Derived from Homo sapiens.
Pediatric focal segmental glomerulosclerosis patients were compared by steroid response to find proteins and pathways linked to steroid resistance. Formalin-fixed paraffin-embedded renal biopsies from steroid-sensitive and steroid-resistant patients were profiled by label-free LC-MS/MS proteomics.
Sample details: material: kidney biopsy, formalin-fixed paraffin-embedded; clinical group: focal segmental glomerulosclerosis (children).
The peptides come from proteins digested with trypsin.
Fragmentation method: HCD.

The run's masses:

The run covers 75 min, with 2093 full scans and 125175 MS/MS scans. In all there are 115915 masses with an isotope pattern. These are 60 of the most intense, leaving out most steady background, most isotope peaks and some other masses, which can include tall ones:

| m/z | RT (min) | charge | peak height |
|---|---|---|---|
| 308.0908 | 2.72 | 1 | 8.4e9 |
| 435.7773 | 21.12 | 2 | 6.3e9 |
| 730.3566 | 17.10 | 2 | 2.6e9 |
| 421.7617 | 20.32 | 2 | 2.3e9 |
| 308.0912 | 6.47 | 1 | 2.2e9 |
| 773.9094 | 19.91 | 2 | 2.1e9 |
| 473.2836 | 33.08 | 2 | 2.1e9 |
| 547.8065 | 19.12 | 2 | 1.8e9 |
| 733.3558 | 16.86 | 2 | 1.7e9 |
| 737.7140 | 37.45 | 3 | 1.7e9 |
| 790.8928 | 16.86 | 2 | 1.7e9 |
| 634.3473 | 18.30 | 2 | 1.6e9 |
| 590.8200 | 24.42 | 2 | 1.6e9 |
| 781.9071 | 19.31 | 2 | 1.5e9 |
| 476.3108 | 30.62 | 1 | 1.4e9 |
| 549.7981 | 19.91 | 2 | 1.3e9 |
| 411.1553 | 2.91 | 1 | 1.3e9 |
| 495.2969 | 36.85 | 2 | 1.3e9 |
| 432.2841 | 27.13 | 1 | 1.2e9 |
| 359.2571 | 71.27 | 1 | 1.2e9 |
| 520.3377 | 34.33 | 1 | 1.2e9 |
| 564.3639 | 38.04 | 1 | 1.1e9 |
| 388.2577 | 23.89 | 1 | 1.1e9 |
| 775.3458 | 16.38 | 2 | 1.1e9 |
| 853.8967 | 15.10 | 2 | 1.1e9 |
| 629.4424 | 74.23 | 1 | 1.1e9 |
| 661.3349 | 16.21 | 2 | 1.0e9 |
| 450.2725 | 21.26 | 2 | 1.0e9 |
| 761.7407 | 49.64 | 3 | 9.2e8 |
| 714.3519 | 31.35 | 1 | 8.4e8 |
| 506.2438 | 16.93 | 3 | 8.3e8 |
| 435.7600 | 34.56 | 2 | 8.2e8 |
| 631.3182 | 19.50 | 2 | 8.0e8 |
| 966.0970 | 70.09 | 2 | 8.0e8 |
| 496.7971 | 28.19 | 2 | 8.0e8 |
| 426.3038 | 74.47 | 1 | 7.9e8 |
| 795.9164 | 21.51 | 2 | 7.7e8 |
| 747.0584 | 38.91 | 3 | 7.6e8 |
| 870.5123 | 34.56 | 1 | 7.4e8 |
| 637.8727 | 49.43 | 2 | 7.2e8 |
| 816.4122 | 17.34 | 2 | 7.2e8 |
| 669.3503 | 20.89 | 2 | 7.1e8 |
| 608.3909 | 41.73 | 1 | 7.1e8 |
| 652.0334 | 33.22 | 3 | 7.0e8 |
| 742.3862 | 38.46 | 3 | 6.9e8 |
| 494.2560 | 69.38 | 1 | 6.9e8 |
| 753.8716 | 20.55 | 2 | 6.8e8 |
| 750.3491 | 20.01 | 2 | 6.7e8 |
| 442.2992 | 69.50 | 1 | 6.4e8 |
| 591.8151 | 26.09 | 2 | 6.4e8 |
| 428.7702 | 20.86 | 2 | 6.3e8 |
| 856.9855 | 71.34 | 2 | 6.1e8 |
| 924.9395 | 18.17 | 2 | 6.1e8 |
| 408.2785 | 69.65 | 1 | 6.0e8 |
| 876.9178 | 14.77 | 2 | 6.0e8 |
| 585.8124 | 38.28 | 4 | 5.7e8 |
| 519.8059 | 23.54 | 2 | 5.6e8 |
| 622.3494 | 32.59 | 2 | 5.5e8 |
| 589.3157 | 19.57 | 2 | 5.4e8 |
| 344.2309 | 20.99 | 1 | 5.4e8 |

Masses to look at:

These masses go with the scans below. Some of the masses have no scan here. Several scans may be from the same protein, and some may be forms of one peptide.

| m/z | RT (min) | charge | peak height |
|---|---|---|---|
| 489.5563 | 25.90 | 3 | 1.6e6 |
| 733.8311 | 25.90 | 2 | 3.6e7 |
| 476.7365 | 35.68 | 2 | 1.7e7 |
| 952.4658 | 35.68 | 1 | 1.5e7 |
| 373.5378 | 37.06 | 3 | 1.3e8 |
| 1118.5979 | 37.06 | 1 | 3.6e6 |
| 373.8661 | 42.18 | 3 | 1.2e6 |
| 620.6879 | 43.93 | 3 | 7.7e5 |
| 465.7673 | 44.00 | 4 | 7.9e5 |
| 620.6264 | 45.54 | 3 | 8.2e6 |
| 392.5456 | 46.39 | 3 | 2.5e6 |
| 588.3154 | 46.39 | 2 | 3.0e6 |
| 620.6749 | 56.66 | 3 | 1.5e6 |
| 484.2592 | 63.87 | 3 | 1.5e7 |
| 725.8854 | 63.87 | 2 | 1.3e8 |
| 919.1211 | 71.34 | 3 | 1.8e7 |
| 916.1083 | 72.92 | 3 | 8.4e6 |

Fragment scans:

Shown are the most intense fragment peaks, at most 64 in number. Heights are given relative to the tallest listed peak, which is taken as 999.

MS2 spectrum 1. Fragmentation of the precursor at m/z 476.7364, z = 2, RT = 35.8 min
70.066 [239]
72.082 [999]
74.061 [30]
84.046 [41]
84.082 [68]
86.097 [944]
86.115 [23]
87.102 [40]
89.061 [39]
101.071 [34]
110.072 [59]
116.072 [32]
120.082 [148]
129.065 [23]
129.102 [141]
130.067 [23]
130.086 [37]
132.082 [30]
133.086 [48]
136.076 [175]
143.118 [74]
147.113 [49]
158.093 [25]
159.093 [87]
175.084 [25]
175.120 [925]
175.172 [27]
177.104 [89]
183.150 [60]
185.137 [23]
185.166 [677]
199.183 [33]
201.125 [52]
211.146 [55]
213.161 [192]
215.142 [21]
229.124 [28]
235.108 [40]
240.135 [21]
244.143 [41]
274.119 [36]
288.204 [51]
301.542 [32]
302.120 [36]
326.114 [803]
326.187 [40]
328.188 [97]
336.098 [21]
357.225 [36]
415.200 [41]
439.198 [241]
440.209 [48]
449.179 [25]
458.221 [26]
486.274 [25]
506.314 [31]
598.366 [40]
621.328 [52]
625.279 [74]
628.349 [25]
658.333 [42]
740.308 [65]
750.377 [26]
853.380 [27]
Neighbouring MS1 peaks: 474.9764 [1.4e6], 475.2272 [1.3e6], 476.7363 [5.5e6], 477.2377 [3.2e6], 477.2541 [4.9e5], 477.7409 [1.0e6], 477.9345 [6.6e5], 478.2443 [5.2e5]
Ion assignments: y1 +R (175.120), y2 +C(+47.98) (326.114), y3 +I (439.198), y4 +W (625.279), y5 +D (740.308), b2 +VL (213.161), b3 +D (328.188), y1-17 (158.093), a2 (185.166), int LDW (415.200), V immonium (72.082), L/I immonium (86.097), W immonium (159.093), L/I immonium isotope (87.102)
Peptide call: VLDWIC(+47.98)R (0.90)

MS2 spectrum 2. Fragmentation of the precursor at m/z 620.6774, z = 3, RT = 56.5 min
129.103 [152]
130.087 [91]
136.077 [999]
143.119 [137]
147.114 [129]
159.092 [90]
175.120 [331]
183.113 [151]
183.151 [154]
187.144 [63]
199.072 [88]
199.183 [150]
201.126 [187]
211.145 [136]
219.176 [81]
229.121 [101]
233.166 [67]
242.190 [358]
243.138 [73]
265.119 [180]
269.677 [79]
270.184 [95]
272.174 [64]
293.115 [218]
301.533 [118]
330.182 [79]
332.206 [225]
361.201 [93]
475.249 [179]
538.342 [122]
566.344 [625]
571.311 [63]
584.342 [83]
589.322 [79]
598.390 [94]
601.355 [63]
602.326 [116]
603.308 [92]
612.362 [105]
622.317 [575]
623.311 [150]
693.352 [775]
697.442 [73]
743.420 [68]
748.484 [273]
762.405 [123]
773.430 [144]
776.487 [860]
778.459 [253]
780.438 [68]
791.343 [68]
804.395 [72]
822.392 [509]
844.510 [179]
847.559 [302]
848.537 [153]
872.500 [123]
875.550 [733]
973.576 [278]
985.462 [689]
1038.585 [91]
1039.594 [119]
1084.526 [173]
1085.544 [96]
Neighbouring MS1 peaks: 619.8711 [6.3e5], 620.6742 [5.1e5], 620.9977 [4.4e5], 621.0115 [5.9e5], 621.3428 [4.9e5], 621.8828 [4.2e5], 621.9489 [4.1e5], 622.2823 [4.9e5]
Ion assignments: y1 +R (175.120), y2 +W (361.201), y3 +N (475.249), y4 +F (622.317), y5 +A (693.352), y6 +E (822.392), y7 +Y (985.462), y8 +V (1084.526), b5 (566.344), b6(2+) +P (332.206), b7 +L (776.487), b8 +V (875.550), b10(2+) +YE (584.342), y6-18 (804.395), a7 (748.484), a8 (847.559), int PL-28 (183.151), int PL (211.145), int YE-28 (265.119), int YE (293.115), int PLVYE (602.326), Y immonium (136.077), W immonium (159.092)
Peptide call: RPK(+27.99)GVPLVYEAFNWR (0.60); else (+27.99)-RPKGVPLVYEAFNWR (0.25)

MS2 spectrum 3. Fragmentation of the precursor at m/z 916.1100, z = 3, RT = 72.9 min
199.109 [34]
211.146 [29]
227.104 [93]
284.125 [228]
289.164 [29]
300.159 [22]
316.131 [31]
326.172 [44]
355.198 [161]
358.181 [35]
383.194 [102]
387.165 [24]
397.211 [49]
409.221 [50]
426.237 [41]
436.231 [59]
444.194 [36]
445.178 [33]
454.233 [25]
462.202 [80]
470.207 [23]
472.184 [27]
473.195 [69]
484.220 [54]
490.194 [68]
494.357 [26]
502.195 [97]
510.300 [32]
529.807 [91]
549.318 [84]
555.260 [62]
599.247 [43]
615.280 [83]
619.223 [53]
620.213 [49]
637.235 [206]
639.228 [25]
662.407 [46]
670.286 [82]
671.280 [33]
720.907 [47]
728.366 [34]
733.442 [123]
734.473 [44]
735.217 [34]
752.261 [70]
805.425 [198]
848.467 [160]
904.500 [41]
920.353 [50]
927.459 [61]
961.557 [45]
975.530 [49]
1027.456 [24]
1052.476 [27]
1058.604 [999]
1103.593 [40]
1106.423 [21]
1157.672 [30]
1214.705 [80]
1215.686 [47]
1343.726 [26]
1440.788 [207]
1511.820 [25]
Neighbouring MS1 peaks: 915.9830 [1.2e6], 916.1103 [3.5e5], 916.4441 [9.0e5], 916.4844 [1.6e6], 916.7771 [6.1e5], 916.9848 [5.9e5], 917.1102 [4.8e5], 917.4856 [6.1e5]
Ion assignments: y3 +GGR (289.164), y4 +F (436.231), y5 +I (549.318), y6 +I (662.407), y7 +A (733.442), y8 +D (848.467), y9 +I (961.557), y10 +P (1058.604), y10(2+) (529.807), y11 +V (1157.672), y12 +G (1214.705), y13 +E (1343.726), y14 +P (1440.788), y14(2+) (720.907), y15 +A (1511.820), b4 (490.194), b5 +M(+15.99) (637.235), b6 +D (752.261), b8 +PA (920.353), b9 +W (1106.423), b4-18 (472.184), b5-18 (619.223), b5-17 (620.213), a4 (462.202), int PE-28 (199.109), int PI (211.146), int PE (227.104), int DPA (284.125), int IDA (300.159), int WE (316.131), int PID (326.172), int PIM(+15.99) (358.181), int PEGV (383.194), int AWE (387.165), int PIDA (397.211), int DPAW (470.207), int PAWE (484.220), int PAWEA (555.260)
Peptide call: QC(+47.98)PIM(+15.99)DPAWEAPEGVPIDAIIFGGR (0.85)

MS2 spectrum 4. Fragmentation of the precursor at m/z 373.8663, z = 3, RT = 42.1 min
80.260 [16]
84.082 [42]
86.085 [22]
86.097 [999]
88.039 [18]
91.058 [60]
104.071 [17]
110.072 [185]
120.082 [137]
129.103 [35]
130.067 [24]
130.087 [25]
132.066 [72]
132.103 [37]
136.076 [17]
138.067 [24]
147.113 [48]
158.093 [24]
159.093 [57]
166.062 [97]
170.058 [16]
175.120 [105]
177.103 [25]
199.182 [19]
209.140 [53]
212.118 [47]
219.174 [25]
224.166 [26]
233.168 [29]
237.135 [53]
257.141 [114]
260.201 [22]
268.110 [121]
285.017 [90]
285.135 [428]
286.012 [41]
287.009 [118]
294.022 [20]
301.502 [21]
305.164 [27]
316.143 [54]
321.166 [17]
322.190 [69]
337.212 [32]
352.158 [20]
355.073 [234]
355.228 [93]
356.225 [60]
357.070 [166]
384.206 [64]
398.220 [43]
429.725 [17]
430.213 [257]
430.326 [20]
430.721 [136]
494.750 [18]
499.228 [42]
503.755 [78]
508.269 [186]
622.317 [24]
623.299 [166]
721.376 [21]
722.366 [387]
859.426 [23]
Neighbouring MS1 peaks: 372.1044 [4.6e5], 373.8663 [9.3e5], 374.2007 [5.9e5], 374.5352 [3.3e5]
Ion assignments: y1 +R (175.120), y2 +F (322.190), y3 +W (508.269), y4 +N(+0.98) (623.299), y5 +V (722.366), y6 +H (859.426), y6(2+) (430.213), y7(2+) +F (503.755), b3 +IFH (398.220), y1-17 (158.093), y2-17 (305.164), a2 (233.168), int HV-28 (209.140), int HV (237.135), int FH-28 (257.141), int FH (285.135), int FHV (384.206), L/I immonium (86.097), H immonium (110.072), F immonium (120.082), W immonium (159.093)
Peptide call: IFHVN(+0.98)WFR (0.99)

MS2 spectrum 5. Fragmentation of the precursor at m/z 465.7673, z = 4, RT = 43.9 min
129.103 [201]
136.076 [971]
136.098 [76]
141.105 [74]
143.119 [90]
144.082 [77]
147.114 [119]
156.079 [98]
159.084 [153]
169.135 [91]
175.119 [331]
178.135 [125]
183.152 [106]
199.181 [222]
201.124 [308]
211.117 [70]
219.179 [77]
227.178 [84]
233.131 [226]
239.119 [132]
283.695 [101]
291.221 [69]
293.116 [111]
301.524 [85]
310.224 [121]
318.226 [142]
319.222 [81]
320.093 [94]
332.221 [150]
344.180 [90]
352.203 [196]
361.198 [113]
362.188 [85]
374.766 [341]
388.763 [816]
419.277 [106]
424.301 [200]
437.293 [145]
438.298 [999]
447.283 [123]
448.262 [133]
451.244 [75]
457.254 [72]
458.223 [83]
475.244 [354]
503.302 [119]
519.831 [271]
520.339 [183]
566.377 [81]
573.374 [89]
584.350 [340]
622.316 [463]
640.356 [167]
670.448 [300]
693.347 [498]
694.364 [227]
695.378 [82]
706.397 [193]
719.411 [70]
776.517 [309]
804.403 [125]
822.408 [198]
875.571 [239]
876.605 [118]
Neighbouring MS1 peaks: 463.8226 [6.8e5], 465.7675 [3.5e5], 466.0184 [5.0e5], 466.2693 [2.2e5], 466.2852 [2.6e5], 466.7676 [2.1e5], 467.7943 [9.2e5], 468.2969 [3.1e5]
Ion assignments: y1 +R (175.119), y2 +W (361.198), y3 +N (475.244), y4 +F (622.316), y5 +A (693.347), b5 (566.377), b5(2+) (283.695), b6(2+) +P (332.221), b7 +L (776.517), b7(2+) (388.763), b8 +V (875.571), b8(2+) (438.298), b9(2+) +Y (519.831), b10(2+) +E (584.350), y3-17 (458.223), int YE (293.116), Y immonium (136.076)
Peptide call: RPK(+28.03)GVPLVYEAFNWR (0.85)

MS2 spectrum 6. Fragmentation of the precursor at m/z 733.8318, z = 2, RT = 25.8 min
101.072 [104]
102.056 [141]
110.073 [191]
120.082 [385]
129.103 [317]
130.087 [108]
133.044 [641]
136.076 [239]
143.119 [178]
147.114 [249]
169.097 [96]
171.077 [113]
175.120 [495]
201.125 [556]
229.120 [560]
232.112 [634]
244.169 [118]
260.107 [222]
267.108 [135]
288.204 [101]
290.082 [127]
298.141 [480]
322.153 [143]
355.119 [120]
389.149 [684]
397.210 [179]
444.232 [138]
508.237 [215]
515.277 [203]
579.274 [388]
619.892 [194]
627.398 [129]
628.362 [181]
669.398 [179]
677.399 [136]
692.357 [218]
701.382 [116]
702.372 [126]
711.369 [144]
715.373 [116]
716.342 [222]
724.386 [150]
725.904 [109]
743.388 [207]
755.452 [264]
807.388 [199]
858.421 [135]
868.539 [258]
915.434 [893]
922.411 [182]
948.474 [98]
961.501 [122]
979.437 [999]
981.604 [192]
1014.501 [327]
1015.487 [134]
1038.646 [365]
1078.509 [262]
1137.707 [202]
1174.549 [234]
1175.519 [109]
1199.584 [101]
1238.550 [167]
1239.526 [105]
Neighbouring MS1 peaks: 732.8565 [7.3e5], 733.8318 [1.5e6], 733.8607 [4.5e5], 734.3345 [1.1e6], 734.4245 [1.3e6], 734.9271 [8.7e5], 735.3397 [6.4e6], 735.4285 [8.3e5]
Ion assignments: y1 +R (175.120), y2 +M(+15.99) (322.153), y3 +W (508.237), y4 +A (579.274), y5 +I (692.357), y6 +D (807.388), y7 +D (922.411), y8 +G (979.437), y9 +V (1078.509), y10 +C(+57.02) (1238.550), b2 +VE (229.120), b3 +C(+57.02) (389.149), y4-64 (515.277), y5-64 (628.362), y6-64 (743.388), y7-64 (858.421), y8-64 (915.434), y9-64 (1014.501), a2 (201.125), E immonium (102.056), C(cam) immonium (133.044)
Peptide call: VEC(+57.02)VGDDIAWM(+15.99)R (0.99)

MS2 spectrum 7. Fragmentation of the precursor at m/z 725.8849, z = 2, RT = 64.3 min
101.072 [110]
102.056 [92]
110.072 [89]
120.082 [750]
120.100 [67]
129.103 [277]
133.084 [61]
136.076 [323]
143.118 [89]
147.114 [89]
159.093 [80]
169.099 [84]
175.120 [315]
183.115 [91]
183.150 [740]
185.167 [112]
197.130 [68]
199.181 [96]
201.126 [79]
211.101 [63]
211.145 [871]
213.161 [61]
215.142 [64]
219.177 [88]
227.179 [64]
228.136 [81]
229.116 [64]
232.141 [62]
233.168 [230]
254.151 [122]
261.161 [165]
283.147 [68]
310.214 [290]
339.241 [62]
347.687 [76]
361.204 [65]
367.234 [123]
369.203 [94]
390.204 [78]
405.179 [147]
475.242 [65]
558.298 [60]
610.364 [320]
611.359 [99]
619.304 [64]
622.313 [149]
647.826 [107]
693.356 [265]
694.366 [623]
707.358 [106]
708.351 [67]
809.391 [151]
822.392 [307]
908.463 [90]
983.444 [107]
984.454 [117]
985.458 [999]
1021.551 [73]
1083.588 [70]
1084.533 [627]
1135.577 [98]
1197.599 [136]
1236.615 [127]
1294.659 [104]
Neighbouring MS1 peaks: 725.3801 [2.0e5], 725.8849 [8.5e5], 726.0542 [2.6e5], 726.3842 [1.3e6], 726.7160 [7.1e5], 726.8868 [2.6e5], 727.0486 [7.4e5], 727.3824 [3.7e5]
Against scan 5, the neutral mass is about 409.28 Da lighter. Shared peaks include scan 5's y1, y2, y3, y4 and y5. Moved by the same mass: scan 5's b7 to 367.234 (b4 here).
Ion assignments: y1 +R (175.120), y2 +W (361.204), y3 +N (475.242), y4 +F (622.313), y5 +A (693.356), y6 +E (822.392), y7 +Y (985.458), y8 +V (1084.533), y9 +L (1197.599), y10 +P (1294.659), y10(2+) (647.826), b3 +GVP (254.151), b4 +L (367.234), b6-18 (611.359), a2 (129.103), a4 (339.241), int PL-28 (183.150), int LV-28 (185.167), int VP (197.130), int PL (211.145), int LV (213.161), int VPL (310.214), E immonium (102.056), F immonium (120.082), Y immonium (136.076), W immonium (159.093)
Peptide call: GVPLVYEAFNWR (0.99)

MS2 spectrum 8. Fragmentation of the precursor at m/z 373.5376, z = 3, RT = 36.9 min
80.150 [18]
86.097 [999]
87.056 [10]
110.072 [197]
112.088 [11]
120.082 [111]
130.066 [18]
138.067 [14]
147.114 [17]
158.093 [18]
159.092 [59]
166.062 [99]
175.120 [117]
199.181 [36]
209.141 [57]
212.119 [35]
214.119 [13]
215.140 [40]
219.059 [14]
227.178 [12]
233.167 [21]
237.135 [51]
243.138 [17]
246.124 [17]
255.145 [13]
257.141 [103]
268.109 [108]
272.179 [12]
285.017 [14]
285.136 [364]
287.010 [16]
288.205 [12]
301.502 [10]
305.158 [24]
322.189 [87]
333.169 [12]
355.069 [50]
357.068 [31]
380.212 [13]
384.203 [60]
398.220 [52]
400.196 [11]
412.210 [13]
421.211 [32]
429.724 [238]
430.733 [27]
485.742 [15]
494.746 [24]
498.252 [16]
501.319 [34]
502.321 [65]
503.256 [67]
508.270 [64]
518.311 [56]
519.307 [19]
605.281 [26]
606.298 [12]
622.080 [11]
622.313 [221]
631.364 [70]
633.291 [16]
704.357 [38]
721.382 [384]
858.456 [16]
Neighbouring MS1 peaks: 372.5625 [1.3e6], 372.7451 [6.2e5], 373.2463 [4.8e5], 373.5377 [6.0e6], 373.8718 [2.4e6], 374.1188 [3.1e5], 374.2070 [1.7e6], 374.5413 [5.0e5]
Relative to scan 4, this peptide measures about 0.99 Da lighter. Recurring here: that scan's b3, y1, y2 and y3. Shifted by that mass, divided by the ion's charge: that scan's y4 to 622.313, y5 to 721.382, y6(2+) to 429.724, y7(2+) to 503.256.
Ion assignments: y1 +R (175.120), y2 +F (322.189), y3 +W (508.270), y4 +N (622.313), y5 +V (721.382), y6(2+) +H (429.724), y7(2+) +F (503.256), b3 +IFH (398.220), y1-17 (158.093), y3-17(2+) (246.124), y4-17 (605.281), y5-17 (704.357), y6-17(2+) (421.211), y7-17(2+) (494.746), b3-18 (380.212), a2 (233.167), int HV-28 (209.141), int VN (214.119), int HV (237.135), int FH-28 (257.141), int FH (285.136), int FHV (384.203), L/I immonium (86.097), N immonium (87.056), H immonium (110.072), R-17 immonium (112.088), F immonium (120.082), W immonium (159.092)
Peptide call: IFHVNWFR (0.99)

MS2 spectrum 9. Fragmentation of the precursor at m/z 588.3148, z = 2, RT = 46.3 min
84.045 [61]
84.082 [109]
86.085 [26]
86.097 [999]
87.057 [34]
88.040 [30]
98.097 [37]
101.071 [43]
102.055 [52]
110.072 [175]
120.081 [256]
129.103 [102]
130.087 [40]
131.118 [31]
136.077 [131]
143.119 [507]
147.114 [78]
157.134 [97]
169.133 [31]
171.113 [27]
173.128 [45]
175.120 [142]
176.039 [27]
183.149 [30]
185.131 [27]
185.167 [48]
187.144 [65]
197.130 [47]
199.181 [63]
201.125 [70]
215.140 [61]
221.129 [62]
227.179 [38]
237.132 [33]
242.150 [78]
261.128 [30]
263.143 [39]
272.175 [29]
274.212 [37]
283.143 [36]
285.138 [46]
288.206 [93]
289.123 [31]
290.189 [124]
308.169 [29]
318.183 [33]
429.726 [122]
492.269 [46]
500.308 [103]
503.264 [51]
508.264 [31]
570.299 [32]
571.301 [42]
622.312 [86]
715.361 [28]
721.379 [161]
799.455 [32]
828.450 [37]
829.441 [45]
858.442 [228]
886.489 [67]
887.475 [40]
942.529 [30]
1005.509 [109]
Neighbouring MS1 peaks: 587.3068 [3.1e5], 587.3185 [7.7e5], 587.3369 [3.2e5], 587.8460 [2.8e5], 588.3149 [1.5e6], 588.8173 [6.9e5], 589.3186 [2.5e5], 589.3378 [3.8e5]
Relative to scan 8, this peptide measures about 57.02 Da heavier. Shared peaks include scan 8's y1, y3, y4, y5, y6(2+) and y7(2+).
Ion assignments: y1 +R (175.120), y3 +WF (508.264), y4 +N (622.312), y5 +V (721.379), y6 +H (858.442), y6(2+) (429.726), y7 +F (1005.509), y7(2+) (503.264), b1 +(+57.02)-I (171.113), b2 +F (318.183), a1 (143.119), a2 (290.189), int FH (285.138), L/I immonium (86.097), N immonium (87.057), H immonium (110.072), F immonium (120.081)
Peptide call: (+57.02)-IFHVNWFR (0.85)

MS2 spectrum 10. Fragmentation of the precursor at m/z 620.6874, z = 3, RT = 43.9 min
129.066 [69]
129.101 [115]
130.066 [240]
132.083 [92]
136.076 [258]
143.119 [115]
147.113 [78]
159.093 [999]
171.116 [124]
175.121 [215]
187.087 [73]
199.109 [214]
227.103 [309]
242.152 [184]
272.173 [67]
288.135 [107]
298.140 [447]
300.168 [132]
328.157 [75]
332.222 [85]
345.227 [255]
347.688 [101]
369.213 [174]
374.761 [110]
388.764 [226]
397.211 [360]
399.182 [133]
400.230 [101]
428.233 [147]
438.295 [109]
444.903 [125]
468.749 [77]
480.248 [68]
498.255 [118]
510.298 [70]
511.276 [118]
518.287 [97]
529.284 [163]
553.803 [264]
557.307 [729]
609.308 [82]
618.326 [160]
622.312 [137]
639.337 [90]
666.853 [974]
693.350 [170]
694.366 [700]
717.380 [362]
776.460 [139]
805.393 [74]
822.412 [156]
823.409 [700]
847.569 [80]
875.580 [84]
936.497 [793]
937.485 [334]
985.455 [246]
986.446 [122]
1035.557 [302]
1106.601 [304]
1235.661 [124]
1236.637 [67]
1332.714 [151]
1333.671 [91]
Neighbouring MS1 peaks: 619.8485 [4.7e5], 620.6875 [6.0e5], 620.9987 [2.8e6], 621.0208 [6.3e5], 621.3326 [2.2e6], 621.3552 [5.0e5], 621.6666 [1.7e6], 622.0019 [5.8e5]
Ion assignments: y1 +R (175.121), y4 +FNW (622.312), y5 +A (693.350), y7 +YE (985.455), b6(2+) (332.222), b7(2+) +L (388.764), b8 +V (875.580), b8(2+) (438.295), Y immonium (136.076), W immonium (159.093)
Peptide call: RPK(+28.03)GVPLVYEAFNWR (0.40)

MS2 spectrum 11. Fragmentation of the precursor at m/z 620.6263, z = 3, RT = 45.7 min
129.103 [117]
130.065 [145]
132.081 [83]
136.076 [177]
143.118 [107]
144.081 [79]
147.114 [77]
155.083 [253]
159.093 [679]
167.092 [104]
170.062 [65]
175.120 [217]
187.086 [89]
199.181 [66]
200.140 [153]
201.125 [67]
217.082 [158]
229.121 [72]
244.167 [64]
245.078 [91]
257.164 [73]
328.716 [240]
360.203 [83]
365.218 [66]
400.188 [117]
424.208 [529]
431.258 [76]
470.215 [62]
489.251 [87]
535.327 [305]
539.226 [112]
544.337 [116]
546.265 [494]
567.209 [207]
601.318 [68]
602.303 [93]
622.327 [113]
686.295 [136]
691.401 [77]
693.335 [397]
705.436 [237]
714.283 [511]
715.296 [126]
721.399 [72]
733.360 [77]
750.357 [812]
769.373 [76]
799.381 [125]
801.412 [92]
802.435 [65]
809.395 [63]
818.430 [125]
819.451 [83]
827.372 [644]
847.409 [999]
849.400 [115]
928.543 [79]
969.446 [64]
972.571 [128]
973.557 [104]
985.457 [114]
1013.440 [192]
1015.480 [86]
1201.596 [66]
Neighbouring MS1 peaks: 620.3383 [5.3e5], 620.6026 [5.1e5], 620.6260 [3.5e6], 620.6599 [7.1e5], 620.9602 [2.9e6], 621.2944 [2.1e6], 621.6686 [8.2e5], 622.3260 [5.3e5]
Ion assignments: y1 +R (175.120), y3 +NA (360.203), y5 +GE (546.265), y6 +F (693.335), y7 +G (750.357), y8 +P (847.409), y8(2+) (424.208), b2 +DE (245.078), b6 (714.283), b7 +L (827.372), b8 +W (1013.440), y9-18 (1015.480), y14-18(2+) (799.381), a2 (217.082), a6 (686.295), a8 (985.457), int PG (155.083), int AGH(+57.02)F (470.215), W immonium (159.093)
Peptide call: DEAGH(+57.02)FLWPGFGENAR (0.65)

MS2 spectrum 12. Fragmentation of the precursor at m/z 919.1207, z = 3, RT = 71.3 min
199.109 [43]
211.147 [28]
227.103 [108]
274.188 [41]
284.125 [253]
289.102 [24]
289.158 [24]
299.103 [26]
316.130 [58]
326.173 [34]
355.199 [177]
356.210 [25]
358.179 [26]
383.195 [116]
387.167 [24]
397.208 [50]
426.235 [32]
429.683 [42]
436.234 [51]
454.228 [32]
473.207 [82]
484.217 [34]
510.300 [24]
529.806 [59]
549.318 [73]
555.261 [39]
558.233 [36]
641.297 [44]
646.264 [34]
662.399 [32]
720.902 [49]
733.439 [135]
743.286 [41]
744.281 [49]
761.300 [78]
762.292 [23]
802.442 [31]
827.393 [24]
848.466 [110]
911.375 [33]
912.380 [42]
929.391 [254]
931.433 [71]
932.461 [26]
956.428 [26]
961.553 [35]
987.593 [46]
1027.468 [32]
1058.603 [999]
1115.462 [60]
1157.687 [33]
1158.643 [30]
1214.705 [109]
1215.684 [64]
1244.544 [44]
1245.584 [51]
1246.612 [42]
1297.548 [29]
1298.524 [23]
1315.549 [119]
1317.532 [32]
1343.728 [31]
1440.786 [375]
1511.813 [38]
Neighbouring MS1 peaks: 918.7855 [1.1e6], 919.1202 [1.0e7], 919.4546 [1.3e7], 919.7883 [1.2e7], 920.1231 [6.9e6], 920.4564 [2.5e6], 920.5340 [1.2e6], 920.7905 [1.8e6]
Against scan 3, the neutral mass is about 9.03 Da heavier. Recurring here: that scan's y10, y10(2+), y11, y12, y13, y14, y14(2+) and y15. Shifted by that mass: scan 3's b5 to 646.264, b6 to 761.300, b8 to 929.391, b9 to 1115.462.
Ion assignments: y3 +GGR (289.158), y4 +F (436.234), y5 +I (549.318), y6 +I (662.399), y7 +A (733.439), y8 +D (848.466), y9 +I (961.553), y10 +P (1058.603), y10(2+) (529.806), y11 +V (1157.687), y12 +G (1214.705), y13 +E (1343.728), y14 +P (1440.786), y14(2+) (720.902), y15 +A (1511.813), b5 (646.264), b6 +D (761.300), b8 +PA (929.391), b9 +W (1115.462), b11 +EA (1315.549), b6-18 (743.286), b6-17 (744.281), b8-18 (911.375), b11-18 (1297.548), b11-17 (1298.524), int PE-28 (199.109), int PI (211.147), int PE (227.103), int DPA (284.125), int WE (316.130), int PID (326.173), int PIM(+15.99) (358.179), int PEGV (383.195), int AWE (387.167), int PIDA (397.208), int PIM(+15.99)D (473.207), int PAWEA (555.261), int PIM(+15.99)DPA (641.297)
Peptide call: QC(+57.02)PIM(+15.99)DPAWEAPEGVPIDAIIFGGR (0.99)

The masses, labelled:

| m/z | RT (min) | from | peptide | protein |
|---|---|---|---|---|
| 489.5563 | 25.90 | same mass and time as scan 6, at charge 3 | VEC(+57.02)VGDDIAWM(+15.99)R | PCK2 |
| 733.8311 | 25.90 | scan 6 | VEC(+57.02)VGDDIAWM(+15.99)R | PCK2 |
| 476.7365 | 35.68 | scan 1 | VLDWIC(+47.98)R | PCK2 |
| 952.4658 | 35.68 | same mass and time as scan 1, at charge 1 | VLDWIC(+47.98)R | PCK2 |
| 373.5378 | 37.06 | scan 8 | IFHVNWFR | PCK2 (or a close relative) |
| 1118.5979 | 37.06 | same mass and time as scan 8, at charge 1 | IFHVNWFR | PCK2 (or a close relative) |
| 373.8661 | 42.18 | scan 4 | IFHVN(+0.98)WFR | PCK2 (or a close relative) |
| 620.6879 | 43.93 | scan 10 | RPK(+28.03)GVPLVYEAFNWR (only a guess) | PCK2, if the peptide is right |
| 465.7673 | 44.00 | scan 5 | RPK(+28.03)GVPLVYEAFNWR | PCK2 |
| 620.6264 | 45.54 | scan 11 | DEAGH(+57.02)FLWPGFGENAR (uncertain) | PCK2, if the peptide is right |
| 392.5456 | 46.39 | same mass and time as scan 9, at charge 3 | (+57.02)-IFHVNWFR | PCK2 (or a close relative) |
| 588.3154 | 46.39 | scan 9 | (+57.02)-IFHVNWFR | PCK2 (or a close relative) |
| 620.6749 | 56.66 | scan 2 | RPK(+27.99)GVPLVYEAFNWR (site uncertain) | PCK2 |
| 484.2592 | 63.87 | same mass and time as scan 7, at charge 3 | GVPLVYEAFNWR | PCK2 |
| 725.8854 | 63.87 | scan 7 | GVPLVYEAFNWR | PCK2 |
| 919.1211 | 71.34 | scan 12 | QC(+57.02)PIM(+15.99)DPAWEAPEGVPIDAIIFGGR | PCK2 |
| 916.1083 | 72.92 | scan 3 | QC(+47.98)PIM(+15.99)DPAWEAPEGVPIDAIIFGGR | PCK2 |

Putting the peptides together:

- Scans 1, 2, 3, 4, 5, 6, 7, 8, 9 and 12: 6 peptides of Phosphoenolpyruvate carboxykinase [GTP], mitochondrial (PCK2, Q16822). These scans cover residues 323-334, 430-469, 529-536 and 554-560 of its 640 residues. 1 of the peptides could also come from a close relative. Scans 10 and 11 may belong here too.